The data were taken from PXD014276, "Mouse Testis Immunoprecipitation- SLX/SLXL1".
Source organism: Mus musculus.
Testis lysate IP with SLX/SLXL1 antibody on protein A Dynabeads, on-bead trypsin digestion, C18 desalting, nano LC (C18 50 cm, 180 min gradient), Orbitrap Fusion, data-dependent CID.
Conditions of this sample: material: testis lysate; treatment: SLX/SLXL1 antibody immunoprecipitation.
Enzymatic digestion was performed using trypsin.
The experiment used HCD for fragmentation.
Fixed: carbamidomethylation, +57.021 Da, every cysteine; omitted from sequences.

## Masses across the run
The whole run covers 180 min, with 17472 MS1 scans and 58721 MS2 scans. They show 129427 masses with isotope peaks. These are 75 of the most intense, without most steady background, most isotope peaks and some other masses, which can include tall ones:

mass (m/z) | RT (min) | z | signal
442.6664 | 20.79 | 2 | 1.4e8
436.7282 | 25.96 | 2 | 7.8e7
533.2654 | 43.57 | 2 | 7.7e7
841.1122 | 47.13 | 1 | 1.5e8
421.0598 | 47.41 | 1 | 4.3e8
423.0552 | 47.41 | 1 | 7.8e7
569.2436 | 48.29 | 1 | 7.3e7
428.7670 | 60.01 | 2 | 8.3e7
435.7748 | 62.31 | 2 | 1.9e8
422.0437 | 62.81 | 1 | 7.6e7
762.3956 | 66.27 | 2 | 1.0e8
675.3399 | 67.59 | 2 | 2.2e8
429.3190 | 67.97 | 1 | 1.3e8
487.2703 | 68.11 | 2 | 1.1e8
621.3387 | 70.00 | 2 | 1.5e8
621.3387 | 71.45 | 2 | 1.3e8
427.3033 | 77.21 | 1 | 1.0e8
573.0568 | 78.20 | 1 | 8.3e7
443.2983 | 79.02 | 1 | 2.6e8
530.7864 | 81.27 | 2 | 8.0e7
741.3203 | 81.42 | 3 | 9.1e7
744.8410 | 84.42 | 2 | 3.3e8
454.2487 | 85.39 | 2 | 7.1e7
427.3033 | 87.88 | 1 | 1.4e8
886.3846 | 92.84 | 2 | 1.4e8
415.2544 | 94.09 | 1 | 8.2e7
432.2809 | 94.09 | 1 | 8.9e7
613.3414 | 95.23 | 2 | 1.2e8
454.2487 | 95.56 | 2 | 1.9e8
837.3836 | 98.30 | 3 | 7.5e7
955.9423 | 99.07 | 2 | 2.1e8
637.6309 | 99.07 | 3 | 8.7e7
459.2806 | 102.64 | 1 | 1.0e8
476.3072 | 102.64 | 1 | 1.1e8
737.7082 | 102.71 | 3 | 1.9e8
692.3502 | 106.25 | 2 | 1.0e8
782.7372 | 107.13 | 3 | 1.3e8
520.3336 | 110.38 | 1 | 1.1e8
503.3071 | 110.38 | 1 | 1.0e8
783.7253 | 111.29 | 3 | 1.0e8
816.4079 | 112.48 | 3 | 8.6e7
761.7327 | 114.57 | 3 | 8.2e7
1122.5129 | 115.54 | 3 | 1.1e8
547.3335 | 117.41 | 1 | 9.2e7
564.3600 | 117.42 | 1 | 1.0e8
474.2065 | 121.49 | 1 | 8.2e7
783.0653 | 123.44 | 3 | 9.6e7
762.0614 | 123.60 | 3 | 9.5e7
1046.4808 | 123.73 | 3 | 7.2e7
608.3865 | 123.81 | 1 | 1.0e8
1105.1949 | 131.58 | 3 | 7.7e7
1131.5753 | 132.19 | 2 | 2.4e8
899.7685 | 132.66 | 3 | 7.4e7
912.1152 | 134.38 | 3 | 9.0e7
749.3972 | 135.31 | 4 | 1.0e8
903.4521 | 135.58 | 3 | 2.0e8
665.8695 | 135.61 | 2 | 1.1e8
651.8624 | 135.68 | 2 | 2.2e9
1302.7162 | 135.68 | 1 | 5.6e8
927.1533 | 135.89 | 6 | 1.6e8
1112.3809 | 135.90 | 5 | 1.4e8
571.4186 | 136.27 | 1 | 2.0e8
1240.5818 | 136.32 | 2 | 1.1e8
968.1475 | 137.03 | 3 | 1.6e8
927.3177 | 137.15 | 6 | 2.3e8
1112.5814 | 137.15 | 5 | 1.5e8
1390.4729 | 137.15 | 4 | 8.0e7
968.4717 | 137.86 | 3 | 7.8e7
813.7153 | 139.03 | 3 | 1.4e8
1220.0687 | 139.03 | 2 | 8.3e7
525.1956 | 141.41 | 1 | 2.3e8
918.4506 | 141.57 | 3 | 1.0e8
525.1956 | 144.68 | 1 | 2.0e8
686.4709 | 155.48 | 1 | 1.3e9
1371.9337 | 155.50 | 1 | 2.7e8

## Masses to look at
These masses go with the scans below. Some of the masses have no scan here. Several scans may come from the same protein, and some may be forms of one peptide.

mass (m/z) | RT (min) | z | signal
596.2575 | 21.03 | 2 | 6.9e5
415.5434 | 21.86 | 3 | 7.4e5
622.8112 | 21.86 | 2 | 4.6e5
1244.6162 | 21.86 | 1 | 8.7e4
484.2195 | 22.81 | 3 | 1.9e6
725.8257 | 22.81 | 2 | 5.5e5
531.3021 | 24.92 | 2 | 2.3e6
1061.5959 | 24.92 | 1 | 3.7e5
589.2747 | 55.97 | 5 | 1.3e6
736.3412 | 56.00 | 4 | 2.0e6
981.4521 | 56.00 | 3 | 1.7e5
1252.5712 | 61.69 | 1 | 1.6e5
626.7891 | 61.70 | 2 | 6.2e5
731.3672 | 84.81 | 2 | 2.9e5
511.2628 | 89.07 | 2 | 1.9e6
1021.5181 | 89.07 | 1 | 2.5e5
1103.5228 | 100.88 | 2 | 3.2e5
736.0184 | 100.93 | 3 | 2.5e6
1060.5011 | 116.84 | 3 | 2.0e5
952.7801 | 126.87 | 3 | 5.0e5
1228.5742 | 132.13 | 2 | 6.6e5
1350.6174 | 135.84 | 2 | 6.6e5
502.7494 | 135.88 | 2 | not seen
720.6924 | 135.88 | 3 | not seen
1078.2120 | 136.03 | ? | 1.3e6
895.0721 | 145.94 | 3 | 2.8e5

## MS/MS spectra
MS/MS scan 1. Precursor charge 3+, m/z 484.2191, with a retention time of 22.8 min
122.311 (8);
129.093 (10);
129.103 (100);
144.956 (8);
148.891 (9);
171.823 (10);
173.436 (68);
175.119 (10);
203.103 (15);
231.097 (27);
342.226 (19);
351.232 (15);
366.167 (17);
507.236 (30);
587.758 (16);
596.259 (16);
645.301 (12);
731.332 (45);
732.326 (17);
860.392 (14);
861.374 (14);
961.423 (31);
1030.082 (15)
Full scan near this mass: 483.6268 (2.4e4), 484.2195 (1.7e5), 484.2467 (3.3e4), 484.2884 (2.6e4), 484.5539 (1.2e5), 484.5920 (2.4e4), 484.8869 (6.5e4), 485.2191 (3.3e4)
Fragment assignments: {"175.119": "y(1)", "507.236": "y(4)", "731.332": "y(6)", "366.167": "y(6) 2+", "961.423": "y(8)", "596.259": "y(10) 2+"}
Proposed peptides:
1. MKTETESHSNMR	probable, 90%
From: Pericentriolar material 1 protein (Pcm1, Q9R0L6)

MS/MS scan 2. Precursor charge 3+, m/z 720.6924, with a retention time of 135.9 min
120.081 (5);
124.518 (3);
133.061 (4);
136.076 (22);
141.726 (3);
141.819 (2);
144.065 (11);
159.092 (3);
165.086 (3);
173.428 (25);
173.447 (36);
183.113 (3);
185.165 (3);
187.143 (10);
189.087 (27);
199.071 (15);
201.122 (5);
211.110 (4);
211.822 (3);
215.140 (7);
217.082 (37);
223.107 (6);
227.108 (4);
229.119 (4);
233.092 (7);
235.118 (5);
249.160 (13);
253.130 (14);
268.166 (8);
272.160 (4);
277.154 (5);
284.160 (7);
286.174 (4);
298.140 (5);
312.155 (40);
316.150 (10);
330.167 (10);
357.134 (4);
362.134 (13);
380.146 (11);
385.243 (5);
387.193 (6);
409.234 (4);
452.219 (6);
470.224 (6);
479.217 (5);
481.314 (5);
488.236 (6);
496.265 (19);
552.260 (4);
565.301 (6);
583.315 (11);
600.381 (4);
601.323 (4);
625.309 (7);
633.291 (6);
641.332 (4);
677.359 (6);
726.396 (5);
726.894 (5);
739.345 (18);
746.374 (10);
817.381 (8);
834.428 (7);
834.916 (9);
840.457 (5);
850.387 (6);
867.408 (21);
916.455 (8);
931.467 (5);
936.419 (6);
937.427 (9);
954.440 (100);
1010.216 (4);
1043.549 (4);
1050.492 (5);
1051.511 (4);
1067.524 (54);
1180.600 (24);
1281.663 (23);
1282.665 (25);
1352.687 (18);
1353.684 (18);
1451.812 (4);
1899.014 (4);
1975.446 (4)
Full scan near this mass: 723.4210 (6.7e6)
Fragment assignments: {"253.130": "y(2)", "409.234": "y(3)", "496.265": "y(4)", "625.309": "y(5)", "739.345": "y(6)", "867.408": "y(7)", "954.440": "y(8)", "1067.524": "y(9)", "1180.600": "y(10)", "1281.663": "y(11)", "641.332": "y(11) 2+", "1352.687": "y(12)", "726.396": "y(13) 2+", "834.428": "y(15) 2+", "217.082": "b(2)", "330.167": "b(3)", "235.118": "y(2)-H2O", "850.387": "y(7)-NH3", "936.419": "y(8)-H2O", "937.427": "y(8)-NH3", "1050.492": "y(9)-NH3", "199.071": "b(2)-H2O", "312.155": "b(3)-H2O", "189.087": "a(2)", "183.113": "internal IS-H2O", "187.143": "internal TI-CO", "201.122": "internal IS", "211.110": "internal EV-H2O", "215.140": "internal TI", "229.119": "internal EV", "249.160": "internal IY-CO", "268.166": "internal ATL-H2O", "272.160": "internal VAT", "277.154": "internal IY", "286.174": "internal ATL", "298.140": "internal SEV-H2O", "316.150": "internal SEV", "362.134": "internal YSE-H2O", "380.146": "internal YSE", "385.243": "internal VATL", "479.217": "internal YSEV", "136.076": "Y immonium", "726.894": "y(13) 2+ iso1", "1282.665": "y(11) iso1", "1353.684": "y(12) iso1"}
Proposed peptides:
1. DTIYSEVATLISQNESRPH	confident, 99%
From: Pericentriolar material 1 protein (Pcm1, Q9R0L6)

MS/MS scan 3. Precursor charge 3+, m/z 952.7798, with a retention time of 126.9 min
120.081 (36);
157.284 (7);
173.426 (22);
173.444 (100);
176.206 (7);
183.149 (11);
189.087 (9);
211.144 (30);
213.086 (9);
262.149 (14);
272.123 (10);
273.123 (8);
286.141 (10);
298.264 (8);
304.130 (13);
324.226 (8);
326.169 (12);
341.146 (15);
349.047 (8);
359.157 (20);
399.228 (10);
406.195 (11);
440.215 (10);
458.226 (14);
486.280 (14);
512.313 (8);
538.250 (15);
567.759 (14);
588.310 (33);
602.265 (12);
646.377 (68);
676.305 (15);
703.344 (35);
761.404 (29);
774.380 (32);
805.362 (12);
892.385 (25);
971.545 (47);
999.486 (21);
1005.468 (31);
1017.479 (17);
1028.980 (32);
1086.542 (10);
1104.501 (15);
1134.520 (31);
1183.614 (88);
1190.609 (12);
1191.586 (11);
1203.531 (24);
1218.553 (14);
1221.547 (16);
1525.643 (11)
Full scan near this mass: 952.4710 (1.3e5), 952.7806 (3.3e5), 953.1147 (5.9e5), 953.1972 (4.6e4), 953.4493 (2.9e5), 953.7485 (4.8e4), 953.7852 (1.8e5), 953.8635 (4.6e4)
Fragment assignments: {"646.377": "y(6)", "761.404": "y(7)", "971.545": "y(9)", "486.280": "y(9) 2+", "1183.614": "y(11)", "676.305": "b(5)", "805.362": "b(6)", "892.385": "b(7)", "1005.468": "b(8)", "1134.520": "b(9)", "567.759": "b(9) 2+", "1221.547": "b(10)", "1017.479": "y(19)-H2O 2+", "1203.531": "b(10)-H2O", "602.265": "b(10)-H2O 2+", "1525.643": "b(13)-NH3", "183.149": "internal PI-CO", "211.144": "internal PI", "213.086": "internal PD", "399.228": "internal PTTV", "538.250": "internal PDPID", "120.081": "F immonium"}
Proposed peptides:
1. RQFDEESLESFSSMPDPIDPTTVTK	probable, 90%
From: Pericentriolar material 1 protein (Pcm1, Q9R0L6)

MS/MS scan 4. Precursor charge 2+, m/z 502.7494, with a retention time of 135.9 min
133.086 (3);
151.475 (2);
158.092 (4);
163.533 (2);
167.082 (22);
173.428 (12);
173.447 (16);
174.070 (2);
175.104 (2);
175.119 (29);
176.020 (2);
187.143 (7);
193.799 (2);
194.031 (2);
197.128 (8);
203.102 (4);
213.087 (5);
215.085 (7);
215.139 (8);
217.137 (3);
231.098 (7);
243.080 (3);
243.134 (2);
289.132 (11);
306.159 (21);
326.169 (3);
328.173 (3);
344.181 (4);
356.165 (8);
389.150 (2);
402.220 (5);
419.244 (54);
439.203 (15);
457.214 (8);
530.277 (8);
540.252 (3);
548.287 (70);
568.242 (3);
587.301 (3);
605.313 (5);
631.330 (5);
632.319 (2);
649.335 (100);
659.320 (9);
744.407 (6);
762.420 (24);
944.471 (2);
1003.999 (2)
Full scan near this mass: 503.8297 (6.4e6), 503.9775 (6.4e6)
Fragment assignments: {"175.119": "y(1)", "306.159": "y(2)", "419.244": "y(3)", "548.287": "y(4)", "649.335": "y(5)", "762.420": "y(6)", "243.080": "b(2)", "356.165": "b(3)", "457.214": "b(4)", "158.092": "y(1)-NH3", "289.132": "y(2)-NH3", "402.220": "y(3)-NH3", "530.277": "y(4)-H2O", "631.330": "y(5)-H2O", "744.407": "y(6)-H2O", "439.203": "b(4)-H2O", "568.242": "b(5)-H2O", "215.085": "a(2)", "328.173": "a(3)", "187.143": "internal LT-CO", "197.128": "internal LT-H2O", "203.102": "internal TE-CO", "213.087": "internal TE-H2O", "215.139": "internal LT", "231.098": "internal TE", "243.134": "internal EL", "326.169": "internal LTE-H2O", "344.181": "internal LTE"}
Proposed peptides:
1. (pyro)-QMLTELMR	confident, 99%
From: Pericentriolar material 1 protein (Pcm1, Q9R0L6)

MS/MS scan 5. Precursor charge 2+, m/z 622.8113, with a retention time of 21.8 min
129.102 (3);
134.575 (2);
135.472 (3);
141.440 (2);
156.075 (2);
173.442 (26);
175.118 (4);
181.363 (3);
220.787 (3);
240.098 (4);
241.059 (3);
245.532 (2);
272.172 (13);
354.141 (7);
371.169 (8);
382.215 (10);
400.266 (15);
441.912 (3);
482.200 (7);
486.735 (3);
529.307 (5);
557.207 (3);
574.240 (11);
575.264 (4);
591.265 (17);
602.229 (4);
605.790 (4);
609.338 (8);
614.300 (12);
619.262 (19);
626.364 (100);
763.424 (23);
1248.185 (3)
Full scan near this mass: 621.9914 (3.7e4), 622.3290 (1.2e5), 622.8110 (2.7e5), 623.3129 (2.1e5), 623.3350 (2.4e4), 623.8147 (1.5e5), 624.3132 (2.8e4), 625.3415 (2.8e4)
Fragment assignments: {"175.118": "y(1)", "272.172": "y(2)", "400.266": "y(3)", "529.307": "y(4)", "626.364": "y(5)", "763.424": "y(6)", "382.215": "y(6) 2+", "240.098": "b(2)", "354.141": "b(3)", "482.200": "b(4)", "619.262": "b(5)", "609.338": "y(5)-NH3", "602.229": "b(5)-NH3", "591.265": "a(5)", "614.300": "p-NH3 2+", "371.169": "internal QNQ"}
Proposed peptides:
1. (pyro)-QQNQHPEKPR	confident, 99%
From: Pericentriolar material 1 protein (Pcm1, Q9R0L6)

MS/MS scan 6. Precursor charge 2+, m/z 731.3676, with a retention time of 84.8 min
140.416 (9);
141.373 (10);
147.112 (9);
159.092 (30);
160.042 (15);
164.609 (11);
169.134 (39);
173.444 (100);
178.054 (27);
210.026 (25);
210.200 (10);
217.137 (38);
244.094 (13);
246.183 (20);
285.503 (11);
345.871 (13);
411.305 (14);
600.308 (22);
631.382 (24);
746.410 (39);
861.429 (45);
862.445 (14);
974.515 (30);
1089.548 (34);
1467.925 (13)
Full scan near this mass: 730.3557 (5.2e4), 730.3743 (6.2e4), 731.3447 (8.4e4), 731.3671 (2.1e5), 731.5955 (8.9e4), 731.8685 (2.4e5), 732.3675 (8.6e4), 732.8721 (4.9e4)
Fragment assignments: {"147.112": "y(1)", "246.183": "y(2)", "631.382": "y(6)", "746.410": "y(7)", "861.429": "y(8)", "974.515": "y(9)", "1089.548": "y(10)", "600.308": "y(11)-H2O 2+", "217.137": "a(2)", "244.094": "internal QD"}
Proposed peptides:
1. LMQDLDN(deam)NSIAVK	probable, 95%
From: Pericentriolar material 1 protein (Pcm1, Q9R0L6)

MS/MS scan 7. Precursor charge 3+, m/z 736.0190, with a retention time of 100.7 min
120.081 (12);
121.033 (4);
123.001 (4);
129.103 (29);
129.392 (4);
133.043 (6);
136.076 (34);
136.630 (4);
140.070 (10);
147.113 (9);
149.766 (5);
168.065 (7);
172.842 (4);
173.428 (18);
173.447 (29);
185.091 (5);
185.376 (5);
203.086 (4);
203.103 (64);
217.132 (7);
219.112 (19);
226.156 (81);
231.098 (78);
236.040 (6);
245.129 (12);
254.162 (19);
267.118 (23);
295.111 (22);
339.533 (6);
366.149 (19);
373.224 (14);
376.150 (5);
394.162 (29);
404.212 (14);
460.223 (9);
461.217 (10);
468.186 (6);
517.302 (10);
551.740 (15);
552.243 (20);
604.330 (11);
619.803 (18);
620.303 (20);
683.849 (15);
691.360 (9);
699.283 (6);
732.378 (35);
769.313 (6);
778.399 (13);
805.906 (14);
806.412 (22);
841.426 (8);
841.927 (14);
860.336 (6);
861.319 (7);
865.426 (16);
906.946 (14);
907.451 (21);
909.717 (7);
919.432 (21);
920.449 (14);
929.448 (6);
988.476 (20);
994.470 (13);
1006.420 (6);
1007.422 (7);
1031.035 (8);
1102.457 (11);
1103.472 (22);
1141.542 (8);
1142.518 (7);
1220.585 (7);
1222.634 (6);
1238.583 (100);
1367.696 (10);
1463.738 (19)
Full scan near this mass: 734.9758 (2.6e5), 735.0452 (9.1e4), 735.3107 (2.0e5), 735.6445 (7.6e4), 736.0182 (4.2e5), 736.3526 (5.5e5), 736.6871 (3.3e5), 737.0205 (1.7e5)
Fragment assignments: {"147.113": "y(1)", "404.212": "y(4)", "517.302": "y(5)", "604.330": "y(6)", "691.360": "y(7)", "778.399": "y(8)", "865.426": "y(9)", "994.470": "y(10)", "1141.542": "y(11)", "1238.583": "y(12)", "619.803": "y(12) 2+", "683.849": "y(13) 2+", "1463.738": "y(14)", "732.378": "y(14) 2+", "805.906": "y(15) 2+", "841.426": "y(16) 2+", "906.946": "y(17) 2+", "988.476": "y(18) 2+", "231.098": "b(2)", "394.162": "b(3)", "129.103": "y(1)-H2O", "1220.585": "y(12)-H2O", "376.150": "b(3)-H2O", "203.103": "a(2)", "203.086": "internal MA", "217.132": "internal FP-CO", "219.112": "internal AF", "226.156": "internal PK", "245.129": "internal FP", "267.118": "internal YM-CO", "295.111": "internal YM", "366.149": "internal YMA", "373.224": "internal FPK", "120.081": "F immonium", "136.076": "Y immonium", "620.303": "y(12) 2+ iso1", "806.412": "y(15) 2+ iso1", "841.927": "y(16) 2+ iso1", "907.451": "y(17) 2+ iso1"}
Proposed peptides:
1. TEYMAFPKPFESSSSLGAEK	confident, 99%
From: Pericentriolar material 1 protein (Pcm1, Q9R0L6)

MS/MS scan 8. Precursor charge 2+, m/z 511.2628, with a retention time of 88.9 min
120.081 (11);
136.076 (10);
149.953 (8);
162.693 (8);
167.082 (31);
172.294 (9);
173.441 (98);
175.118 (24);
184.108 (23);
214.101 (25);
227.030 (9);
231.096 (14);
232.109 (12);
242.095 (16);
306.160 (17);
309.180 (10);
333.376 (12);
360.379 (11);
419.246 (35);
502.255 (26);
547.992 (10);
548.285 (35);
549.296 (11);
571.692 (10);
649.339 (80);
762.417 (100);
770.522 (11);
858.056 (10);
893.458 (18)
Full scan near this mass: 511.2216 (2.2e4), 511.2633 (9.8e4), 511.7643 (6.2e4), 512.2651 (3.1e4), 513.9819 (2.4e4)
Against scan 4, this peptide measures about 17.03 Da heavier. The peaks in common include scan 4's y(1), y(2), y(3), y(4), y(5) and y(6).
Fragment assignments: {"175.118": "y(1)", "306.160": "y(2)", "419.246": "y(3)", "548.285": "y(4)", "649.339": "y(5)", "762.417": "y(6)", "893.458": "y(7)", "242.095": "b(2)-H2O", "232.109": "a(2)", "502.255": "p-H2O 2+", "231.096": "internal TE"}
Proposed peptides:
1. QMLTELMR	confident, 99%
From: Pericentriolar material 1 protein (Pcm1, Q9R0L6)

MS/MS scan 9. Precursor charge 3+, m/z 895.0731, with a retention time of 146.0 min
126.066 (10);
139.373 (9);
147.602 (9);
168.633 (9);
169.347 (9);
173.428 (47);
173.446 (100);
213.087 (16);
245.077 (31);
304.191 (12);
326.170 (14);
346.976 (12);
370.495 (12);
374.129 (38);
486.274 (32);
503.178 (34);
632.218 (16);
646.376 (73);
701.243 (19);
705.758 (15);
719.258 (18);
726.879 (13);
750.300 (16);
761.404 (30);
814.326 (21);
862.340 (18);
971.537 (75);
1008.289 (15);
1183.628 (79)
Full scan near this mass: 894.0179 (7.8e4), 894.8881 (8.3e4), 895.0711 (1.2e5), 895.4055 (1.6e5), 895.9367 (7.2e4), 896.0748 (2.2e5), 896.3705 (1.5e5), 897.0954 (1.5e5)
Relative to scan 3, the neutral mass is about 173.12 Da lighter. The peaks in common include scan 3's y(6), y(7), y(9), y(9) 2+ and y(11). Shifted by that mass: that scan's b(5) to 503.178 (b(4) here), b(7) to 719.258 (b(6) here).
Fragment assignments: {"646.376": "y(6)", "761.404": "y(7)", "971.537": "y(9)", "486.274": "y(9) 2+", "1183.628": "y(11)", "374.129": "b(3)", "503.178": "b(4)", "632.218": "b(5)", "719.258": "b(6)", "701.243": "b(6)-H2O", "814.326": "b(7)-H2O", "213.087": "internal PD", "245.077": "internal DE", "326.170": "internal DPI"}
Proposed peptides:
1. (pyro)-QFDEESLESFSSMPDPIDPTTVTK	probable, 90%
From: Pericentriolar material 1 protein (Pcm1, Q9R0L6)

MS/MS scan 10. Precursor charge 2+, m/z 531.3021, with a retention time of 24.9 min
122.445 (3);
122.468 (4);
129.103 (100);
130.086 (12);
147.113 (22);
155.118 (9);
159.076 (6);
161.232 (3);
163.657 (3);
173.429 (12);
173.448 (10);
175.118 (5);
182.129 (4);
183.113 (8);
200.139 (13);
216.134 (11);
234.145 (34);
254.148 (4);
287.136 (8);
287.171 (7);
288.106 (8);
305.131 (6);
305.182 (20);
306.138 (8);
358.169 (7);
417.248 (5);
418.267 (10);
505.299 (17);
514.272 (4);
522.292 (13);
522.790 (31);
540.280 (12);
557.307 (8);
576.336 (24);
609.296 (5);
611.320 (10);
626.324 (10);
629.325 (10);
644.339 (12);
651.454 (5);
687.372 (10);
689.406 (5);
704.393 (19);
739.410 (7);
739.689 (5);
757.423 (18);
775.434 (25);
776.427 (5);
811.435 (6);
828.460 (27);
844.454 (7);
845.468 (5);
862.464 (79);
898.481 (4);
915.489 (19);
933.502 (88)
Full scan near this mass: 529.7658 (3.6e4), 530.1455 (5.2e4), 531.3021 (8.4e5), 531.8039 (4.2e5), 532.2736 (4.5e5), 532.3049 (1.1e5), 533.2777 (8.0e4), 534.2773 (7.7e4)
Fragment assignments: {"147.113": "y(1)", "234.145": "y(2)", "305.182": "y(3)", "418.267": "y(4)", "505.299": "y(5)", "576.336": "y(6)", "704.393": "y(7)", "775.434": "y(8)", "862.464": "y(9)", "933.502": "y(10)", "200.139": "b(2)", "287.171": "b(3)", "557.307": "b(6)", "644.339": "b(7)", "757.423": "b(8)", "828.460": "b(9)", "915.489": "b(10)", "129.103": "y(1)-H2O", "130.086": "y(1)-NH3", "216.134": "y(2)-H2O", "687.372": "y(7)-NH3", "844.454": "y(9)-H2O", "182.129": "b(2)-H2O", "183.113": "b(2)-NH3", "540.280": "b(6)-NH3", "626.324": "b(7)-H2O", "739.410": "b(8)-H2O", "811.435": "b(9)-NH3", "522.292": "p-H2O 2+", "522.790": "p-NH3 2+", "159.076": "internal AS", "287.136": "internal SAQ"}
Proposed peptides:
1. KASAQASLASK	confident, 99%
From: Pericentriolar material 1 protein (Pcm1, Q9R0L6)

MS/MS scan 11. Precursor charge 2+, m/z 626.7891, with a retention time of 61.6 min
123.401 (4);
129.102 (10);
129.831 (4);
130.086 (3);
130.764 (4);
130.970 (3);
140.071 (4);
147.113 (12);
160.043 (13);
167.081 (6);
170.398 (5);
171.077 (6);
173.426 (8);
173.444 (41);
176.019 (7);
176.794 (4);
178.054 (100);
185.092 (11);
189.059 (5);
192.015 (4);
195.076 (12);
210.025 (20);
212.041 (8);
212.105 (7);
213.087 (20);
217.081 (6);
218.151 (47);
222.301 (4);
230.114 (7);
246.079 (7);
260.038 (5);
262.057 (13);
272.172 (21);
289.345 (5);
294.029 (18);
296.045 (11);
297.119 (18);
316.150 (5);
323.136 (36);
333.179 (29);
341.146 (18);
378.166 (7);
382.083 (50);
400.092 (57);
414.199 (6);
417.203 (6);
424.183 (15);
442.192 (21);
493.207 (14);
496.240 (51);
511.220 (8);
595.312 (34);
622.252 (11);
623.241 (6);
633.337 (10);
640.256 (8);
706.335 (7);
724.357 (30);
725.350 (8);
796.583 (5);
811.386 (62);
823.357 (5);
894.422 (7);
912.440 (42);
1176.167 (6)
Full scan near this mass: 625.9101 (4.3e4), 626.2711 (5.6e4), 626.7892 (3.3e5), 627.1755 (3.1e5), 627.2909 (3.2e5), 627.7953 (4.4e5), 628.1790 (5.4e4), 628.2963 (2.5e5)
Fragment assignments: {"147.113": "y(1)", "218.151": "y(2)", "333.179": "y(3)", "496.240": "y(4)", "595.312": "y(5)", "724.357": "y(6)", "811.386": "y(7)", "912.440": "y(8)", "213.087": "b(2)", "341.146": "b(3)", "442.192": "b(4)", "129.102": "y(1)-H2O", "130.086": "y(1)-NH3", "316.150": "y(3)-NH3", "706.335": "y(6)-H2O", "894.422": "y(8)-H2O", "195.076": "b(2)-H2O", "323.136": "b(3)-H2O", "424.183": "b(4)-H2O", "511.220": "b(5)-H2O", "640.256": "b(6)-H2O", "185.092": "a(2)", "414.199": "a(4)", "212.105": "internal TQ-H2O", "217.081": "internal SE", "230.114": "internal TQ", "378.166": "internal VYD"}
Proposed peptides:
1. (pyro)-QTQTSEVYDAK	confident, 99%
From: Pericentriolar material 1 protein (Pcm1, Q9R0L6)

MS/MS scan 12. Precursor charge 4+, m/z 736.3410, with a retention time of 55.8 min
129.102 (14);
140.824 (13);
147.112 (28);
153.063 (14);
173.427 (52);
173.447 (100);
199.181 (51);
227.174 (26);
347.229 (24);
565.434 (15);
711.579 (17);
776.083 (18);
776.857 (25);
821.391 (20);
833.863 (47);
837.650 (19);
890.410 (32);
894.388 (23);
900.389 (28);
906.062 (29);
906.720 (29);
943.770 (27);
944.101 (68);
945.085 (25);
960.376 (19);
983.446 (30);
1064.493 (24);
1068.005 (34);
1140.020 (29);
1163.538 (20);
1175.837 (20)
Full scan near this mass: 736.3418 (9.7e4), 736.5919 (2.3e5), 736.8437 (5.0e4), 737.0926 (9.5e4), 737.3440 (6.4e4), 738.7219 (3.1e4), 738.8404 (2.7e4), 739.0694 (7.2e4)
Fragment assignments: {"147.112": "y(1)", "347.229": "y(3)", "821.391": "y(7)", "1064.493": "y(9)", "833.863": "y(14) 2+", "890.410": "y(15) 2+", "983.446": "y(17) 2+", "906.062": "y(25) 3+", "943.770": "y(26) 3+", "227.174": "b(2)", "1163.538": "b(12)", "129.102": "y(1)-H2O", "199.181": "a(2)", "944.101": "y(26) 3+ iso1"}
Proposed peptides:
1. ILEGDHGSPAGEIDDEDKDKDETETVK	probable, 90%
From: Pericentriolar material 1 protein (Pcm1, Q9R0L6)

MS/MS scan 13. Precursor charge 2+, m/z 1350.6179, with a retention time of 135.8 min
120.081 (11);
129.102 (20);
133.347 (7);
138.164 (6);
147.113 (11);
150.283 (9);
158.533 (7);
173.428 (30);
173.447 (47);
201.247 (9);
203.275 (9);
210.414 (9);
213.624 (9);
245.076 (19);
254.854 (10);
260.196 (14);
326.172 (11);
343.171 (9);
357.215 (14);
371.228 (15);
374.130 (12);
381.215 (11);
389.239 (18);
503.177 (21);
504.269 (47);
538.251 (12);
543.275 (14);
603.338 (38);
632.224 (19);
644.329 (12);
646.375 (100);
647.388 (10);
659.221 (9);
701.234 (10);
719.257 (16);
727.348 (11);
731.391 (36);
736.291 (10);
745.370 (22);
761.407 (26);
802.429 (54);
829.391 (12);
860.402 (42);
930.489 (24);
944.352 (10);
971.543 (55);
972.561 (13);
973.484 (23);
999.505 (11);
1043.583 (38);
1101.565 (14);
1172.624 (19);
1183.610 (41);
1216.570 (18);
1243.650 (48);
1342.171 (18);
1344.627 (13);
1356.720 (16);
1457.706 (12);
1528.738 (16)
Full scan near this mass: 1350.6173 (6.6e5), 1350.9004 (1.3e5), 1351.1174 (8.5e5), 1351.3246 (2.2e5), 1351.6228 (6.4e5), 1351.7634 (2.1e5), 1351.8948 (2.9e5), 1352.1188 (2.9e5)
Compared with scan 9, the neutral mass is about 17.02 Da heavier. Shared peaks include scan 9's y(6), y(7), y(9) and y(11). Shifted by that mass: that scan's b(6) to 736.291.
Fragment assignments: {"147.113": "y(1)", "646.375": "y(6)", "761.407": "y(7)", "971.543": "y(9)", "1183.610": "y(11)", "736.291": "b(6)", "129.102": "y(1)-H2O", "374.130": "b(3)-NH3", "503.177": "b(4)-NH3", "632.224": "b(5)-NH3", "719.257": "b(6)-NH3", "326.172": "internal DPI", "538.251": "internal PDPID", "120.081": "F immonium"}
Proposed peptides:
1. QFDEESLESFSSMPDPIDPTTVTK	probable, 90%
From: Pericentriolar material 1 protein (Pcm1, Q9R0L6)

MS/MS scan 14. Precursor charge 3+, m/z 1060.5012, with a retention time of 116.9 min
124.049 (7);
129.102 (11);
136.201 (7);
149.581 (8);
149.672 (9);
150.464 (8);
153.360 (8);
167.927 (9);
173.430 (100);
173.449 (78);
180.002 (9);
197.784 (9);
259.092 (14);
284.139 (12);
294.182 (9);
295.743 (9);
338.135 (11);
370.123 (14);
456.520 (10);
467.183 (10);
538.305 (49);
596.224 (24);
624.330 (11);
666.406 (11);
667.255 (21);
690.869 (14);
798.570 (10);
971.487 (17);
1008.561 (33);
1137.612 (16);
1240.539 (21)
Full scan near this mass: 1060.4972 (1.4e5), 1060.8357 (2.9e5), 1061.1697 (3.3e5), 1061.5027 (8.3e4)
Fragment assignments: {"294.182": "y(2)", "538.305": "y(4)", "666.406": "y(5)", "1008.561": "y(9)", "1137.612": "y(10)", "338.135": "b(3)", "467.183": "b(4)", "596.224": "b(5)", "667.255": "b(6)", "1240.539": "b(11)", "129.102": "y(1)-H2O", "624.330": "y(11)-H2O 2+"}
Proposed peptides:
1. (pyro)-QPEEEAENTKTPWLYDQEGGVEKPFFK	probable, 90%
From: Pericentriolar material 1 protein (Pcm1, Q9R0L6)

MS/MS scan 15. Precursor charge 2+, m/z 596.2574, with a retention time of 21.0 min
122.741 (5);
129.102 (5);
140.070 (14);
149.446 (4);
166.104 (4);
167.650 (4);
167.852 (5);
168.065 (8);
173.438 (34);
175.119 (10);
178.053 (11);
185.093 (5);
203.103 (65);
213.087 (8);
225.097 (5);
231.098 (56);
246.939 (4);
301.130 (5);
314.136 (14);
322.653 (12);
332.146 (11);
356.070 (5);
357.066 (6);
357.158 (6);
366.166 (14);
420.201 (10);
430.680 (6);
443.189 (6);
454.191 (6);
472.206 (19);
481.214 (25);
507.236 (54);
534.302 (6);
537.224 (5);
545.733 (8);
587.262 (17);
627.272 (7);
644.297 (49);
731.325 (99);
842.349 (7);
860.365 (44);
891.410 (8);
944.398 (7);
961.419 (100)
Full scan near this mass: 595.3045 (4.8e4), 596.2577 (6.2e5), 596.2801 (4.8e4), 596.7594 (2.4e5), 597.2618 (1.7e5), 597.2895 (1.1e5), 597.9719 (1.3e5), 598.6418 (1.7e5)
Compared with scan 1, the neutral mass is about 259.14 Da lighter. Shared peaks include scan 1's y(1), y(4), y(6), y(6) 2+ and y(8).
Fragment assignments: {"175.119": "y(1)", "420.201": "y(3)", "507.236": "y(4)", "644.297": "y(5)", "322.653": "y(5) 2+", "731.325": "y(6)", "366.166": "y(6) 2+", "860.365": "y(7)", "961.419": "y(8)", "481.214": "y(8) 2+", "545.733": "y(9) 2+", "231.098": "b(2)", "332.146": "b(3)", "627.272": "y(5)-NH3", "357.158": "y(6)-H2O 2+", "842.349": "y(7)-H2O", "944.398": "y(8)-NH3", "472.206": "y(8)-H2O 2+", "537.224": "y(9)-NH3 2+", "213.087": "b(2)-H2O", "314.136": "b(3)-H2O", "203.103": "a(2)", "587.262": "p-H2O 2+", "225.097": "internal SH"}
Proposed peptides:
1. TETESHSNMR	confident, 99%
From: Pericentriolar material 1 protein (Pcm1, Q9R0L6)

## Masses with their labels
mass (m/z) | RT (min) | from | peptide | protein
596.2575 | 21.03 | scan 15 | TETESHSNMR | Pcm1
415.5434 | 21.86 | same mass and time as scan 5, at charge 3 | (pyro)-QQNQHPEKPR | Pcm1
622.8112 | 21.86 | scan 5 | (pyro)-QQNQHPEKPR | Pcm1
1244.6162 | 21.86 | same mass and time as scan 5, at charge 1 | (pyro)-QQNQHPEKPR | Pcm1
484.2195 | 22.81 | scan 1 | MKTETESHSNMR | Pcm1
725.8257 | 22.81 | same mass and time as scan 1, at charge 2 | MKTETESHSNMR | Pcm1
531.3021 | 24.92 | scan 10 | KASAQASLASK | Pcm1
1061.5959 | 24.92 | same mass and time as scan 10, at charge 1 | KASAQASLASK | Pcm1
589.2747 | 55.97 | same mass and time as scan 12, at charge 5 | ILEGDHGSPAGEIDDEDKDKDETETVK | Pcm1
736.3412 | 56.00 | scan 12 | ILEGDHGSPAGEIDDEDKDKDETETVK | Pcm1
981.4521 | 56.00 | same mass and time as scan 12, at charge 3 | ILEGDHGSPAGEIDDEDKDKDETETVK | Pcm1
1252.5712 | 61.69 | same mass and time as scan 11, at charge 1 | (pyro)-QTQTSEVYDAK | Pcm1
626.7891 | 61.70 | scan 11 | (pyro)-QTQTSEVYDAK | Pcm1
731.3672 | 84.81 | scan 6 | LMQDLDN(deam)NSIAVK | Pcm1
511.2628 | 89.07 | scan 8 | QMLTELMR | Pcm1
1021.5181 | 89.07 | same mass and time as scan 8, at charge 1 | QMLTELMR | Pcm1
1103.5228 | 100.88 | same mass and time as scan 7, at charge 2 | TEYMAFPKPFESSSSLGAEK | Pcm1
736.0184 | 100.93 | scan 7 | TEYMAFPKPFESSSSLGAEK | Pcm1
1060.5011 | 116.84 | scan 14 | (pyro)-QPEEEAENTKTPWLYDQEGGVEKPFFK | Pcm1
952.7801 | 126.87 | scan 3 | RQFDEESLESFSSMPDPIDPTTVTK | Pcm1
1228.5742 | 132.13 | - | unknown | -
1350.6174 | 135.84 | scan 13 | QFDEESLESFSSMPDPIDPTTVTK | Pcm1
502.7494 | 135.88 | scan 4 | (pyro)-QMLTELMR | Pcm1
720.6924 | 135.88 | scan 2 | DTIYSEVATLISQNESRPH | Pcm1
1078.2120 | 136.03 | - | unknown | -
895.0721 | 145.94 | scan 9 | (pyro)-QFDEESLESFSSMPDPIDPTTVTK | Pcm1

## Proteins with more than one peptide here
- Scans 1, 2, 3, 4, 5, 6, 7, 8, 9, 10, 11, 12, 13, 14 and 15: 13 peptides of Pericentriolar material 1 protein (Pcm1, Q9R0L6). These scans cover residues 1074-1091, 1171-1190, 1196-1222, 1248-1272, 1278-1288, 1380-1398, 1528-1539, 1687-1699 and 1722-1759 of its 2025 residues.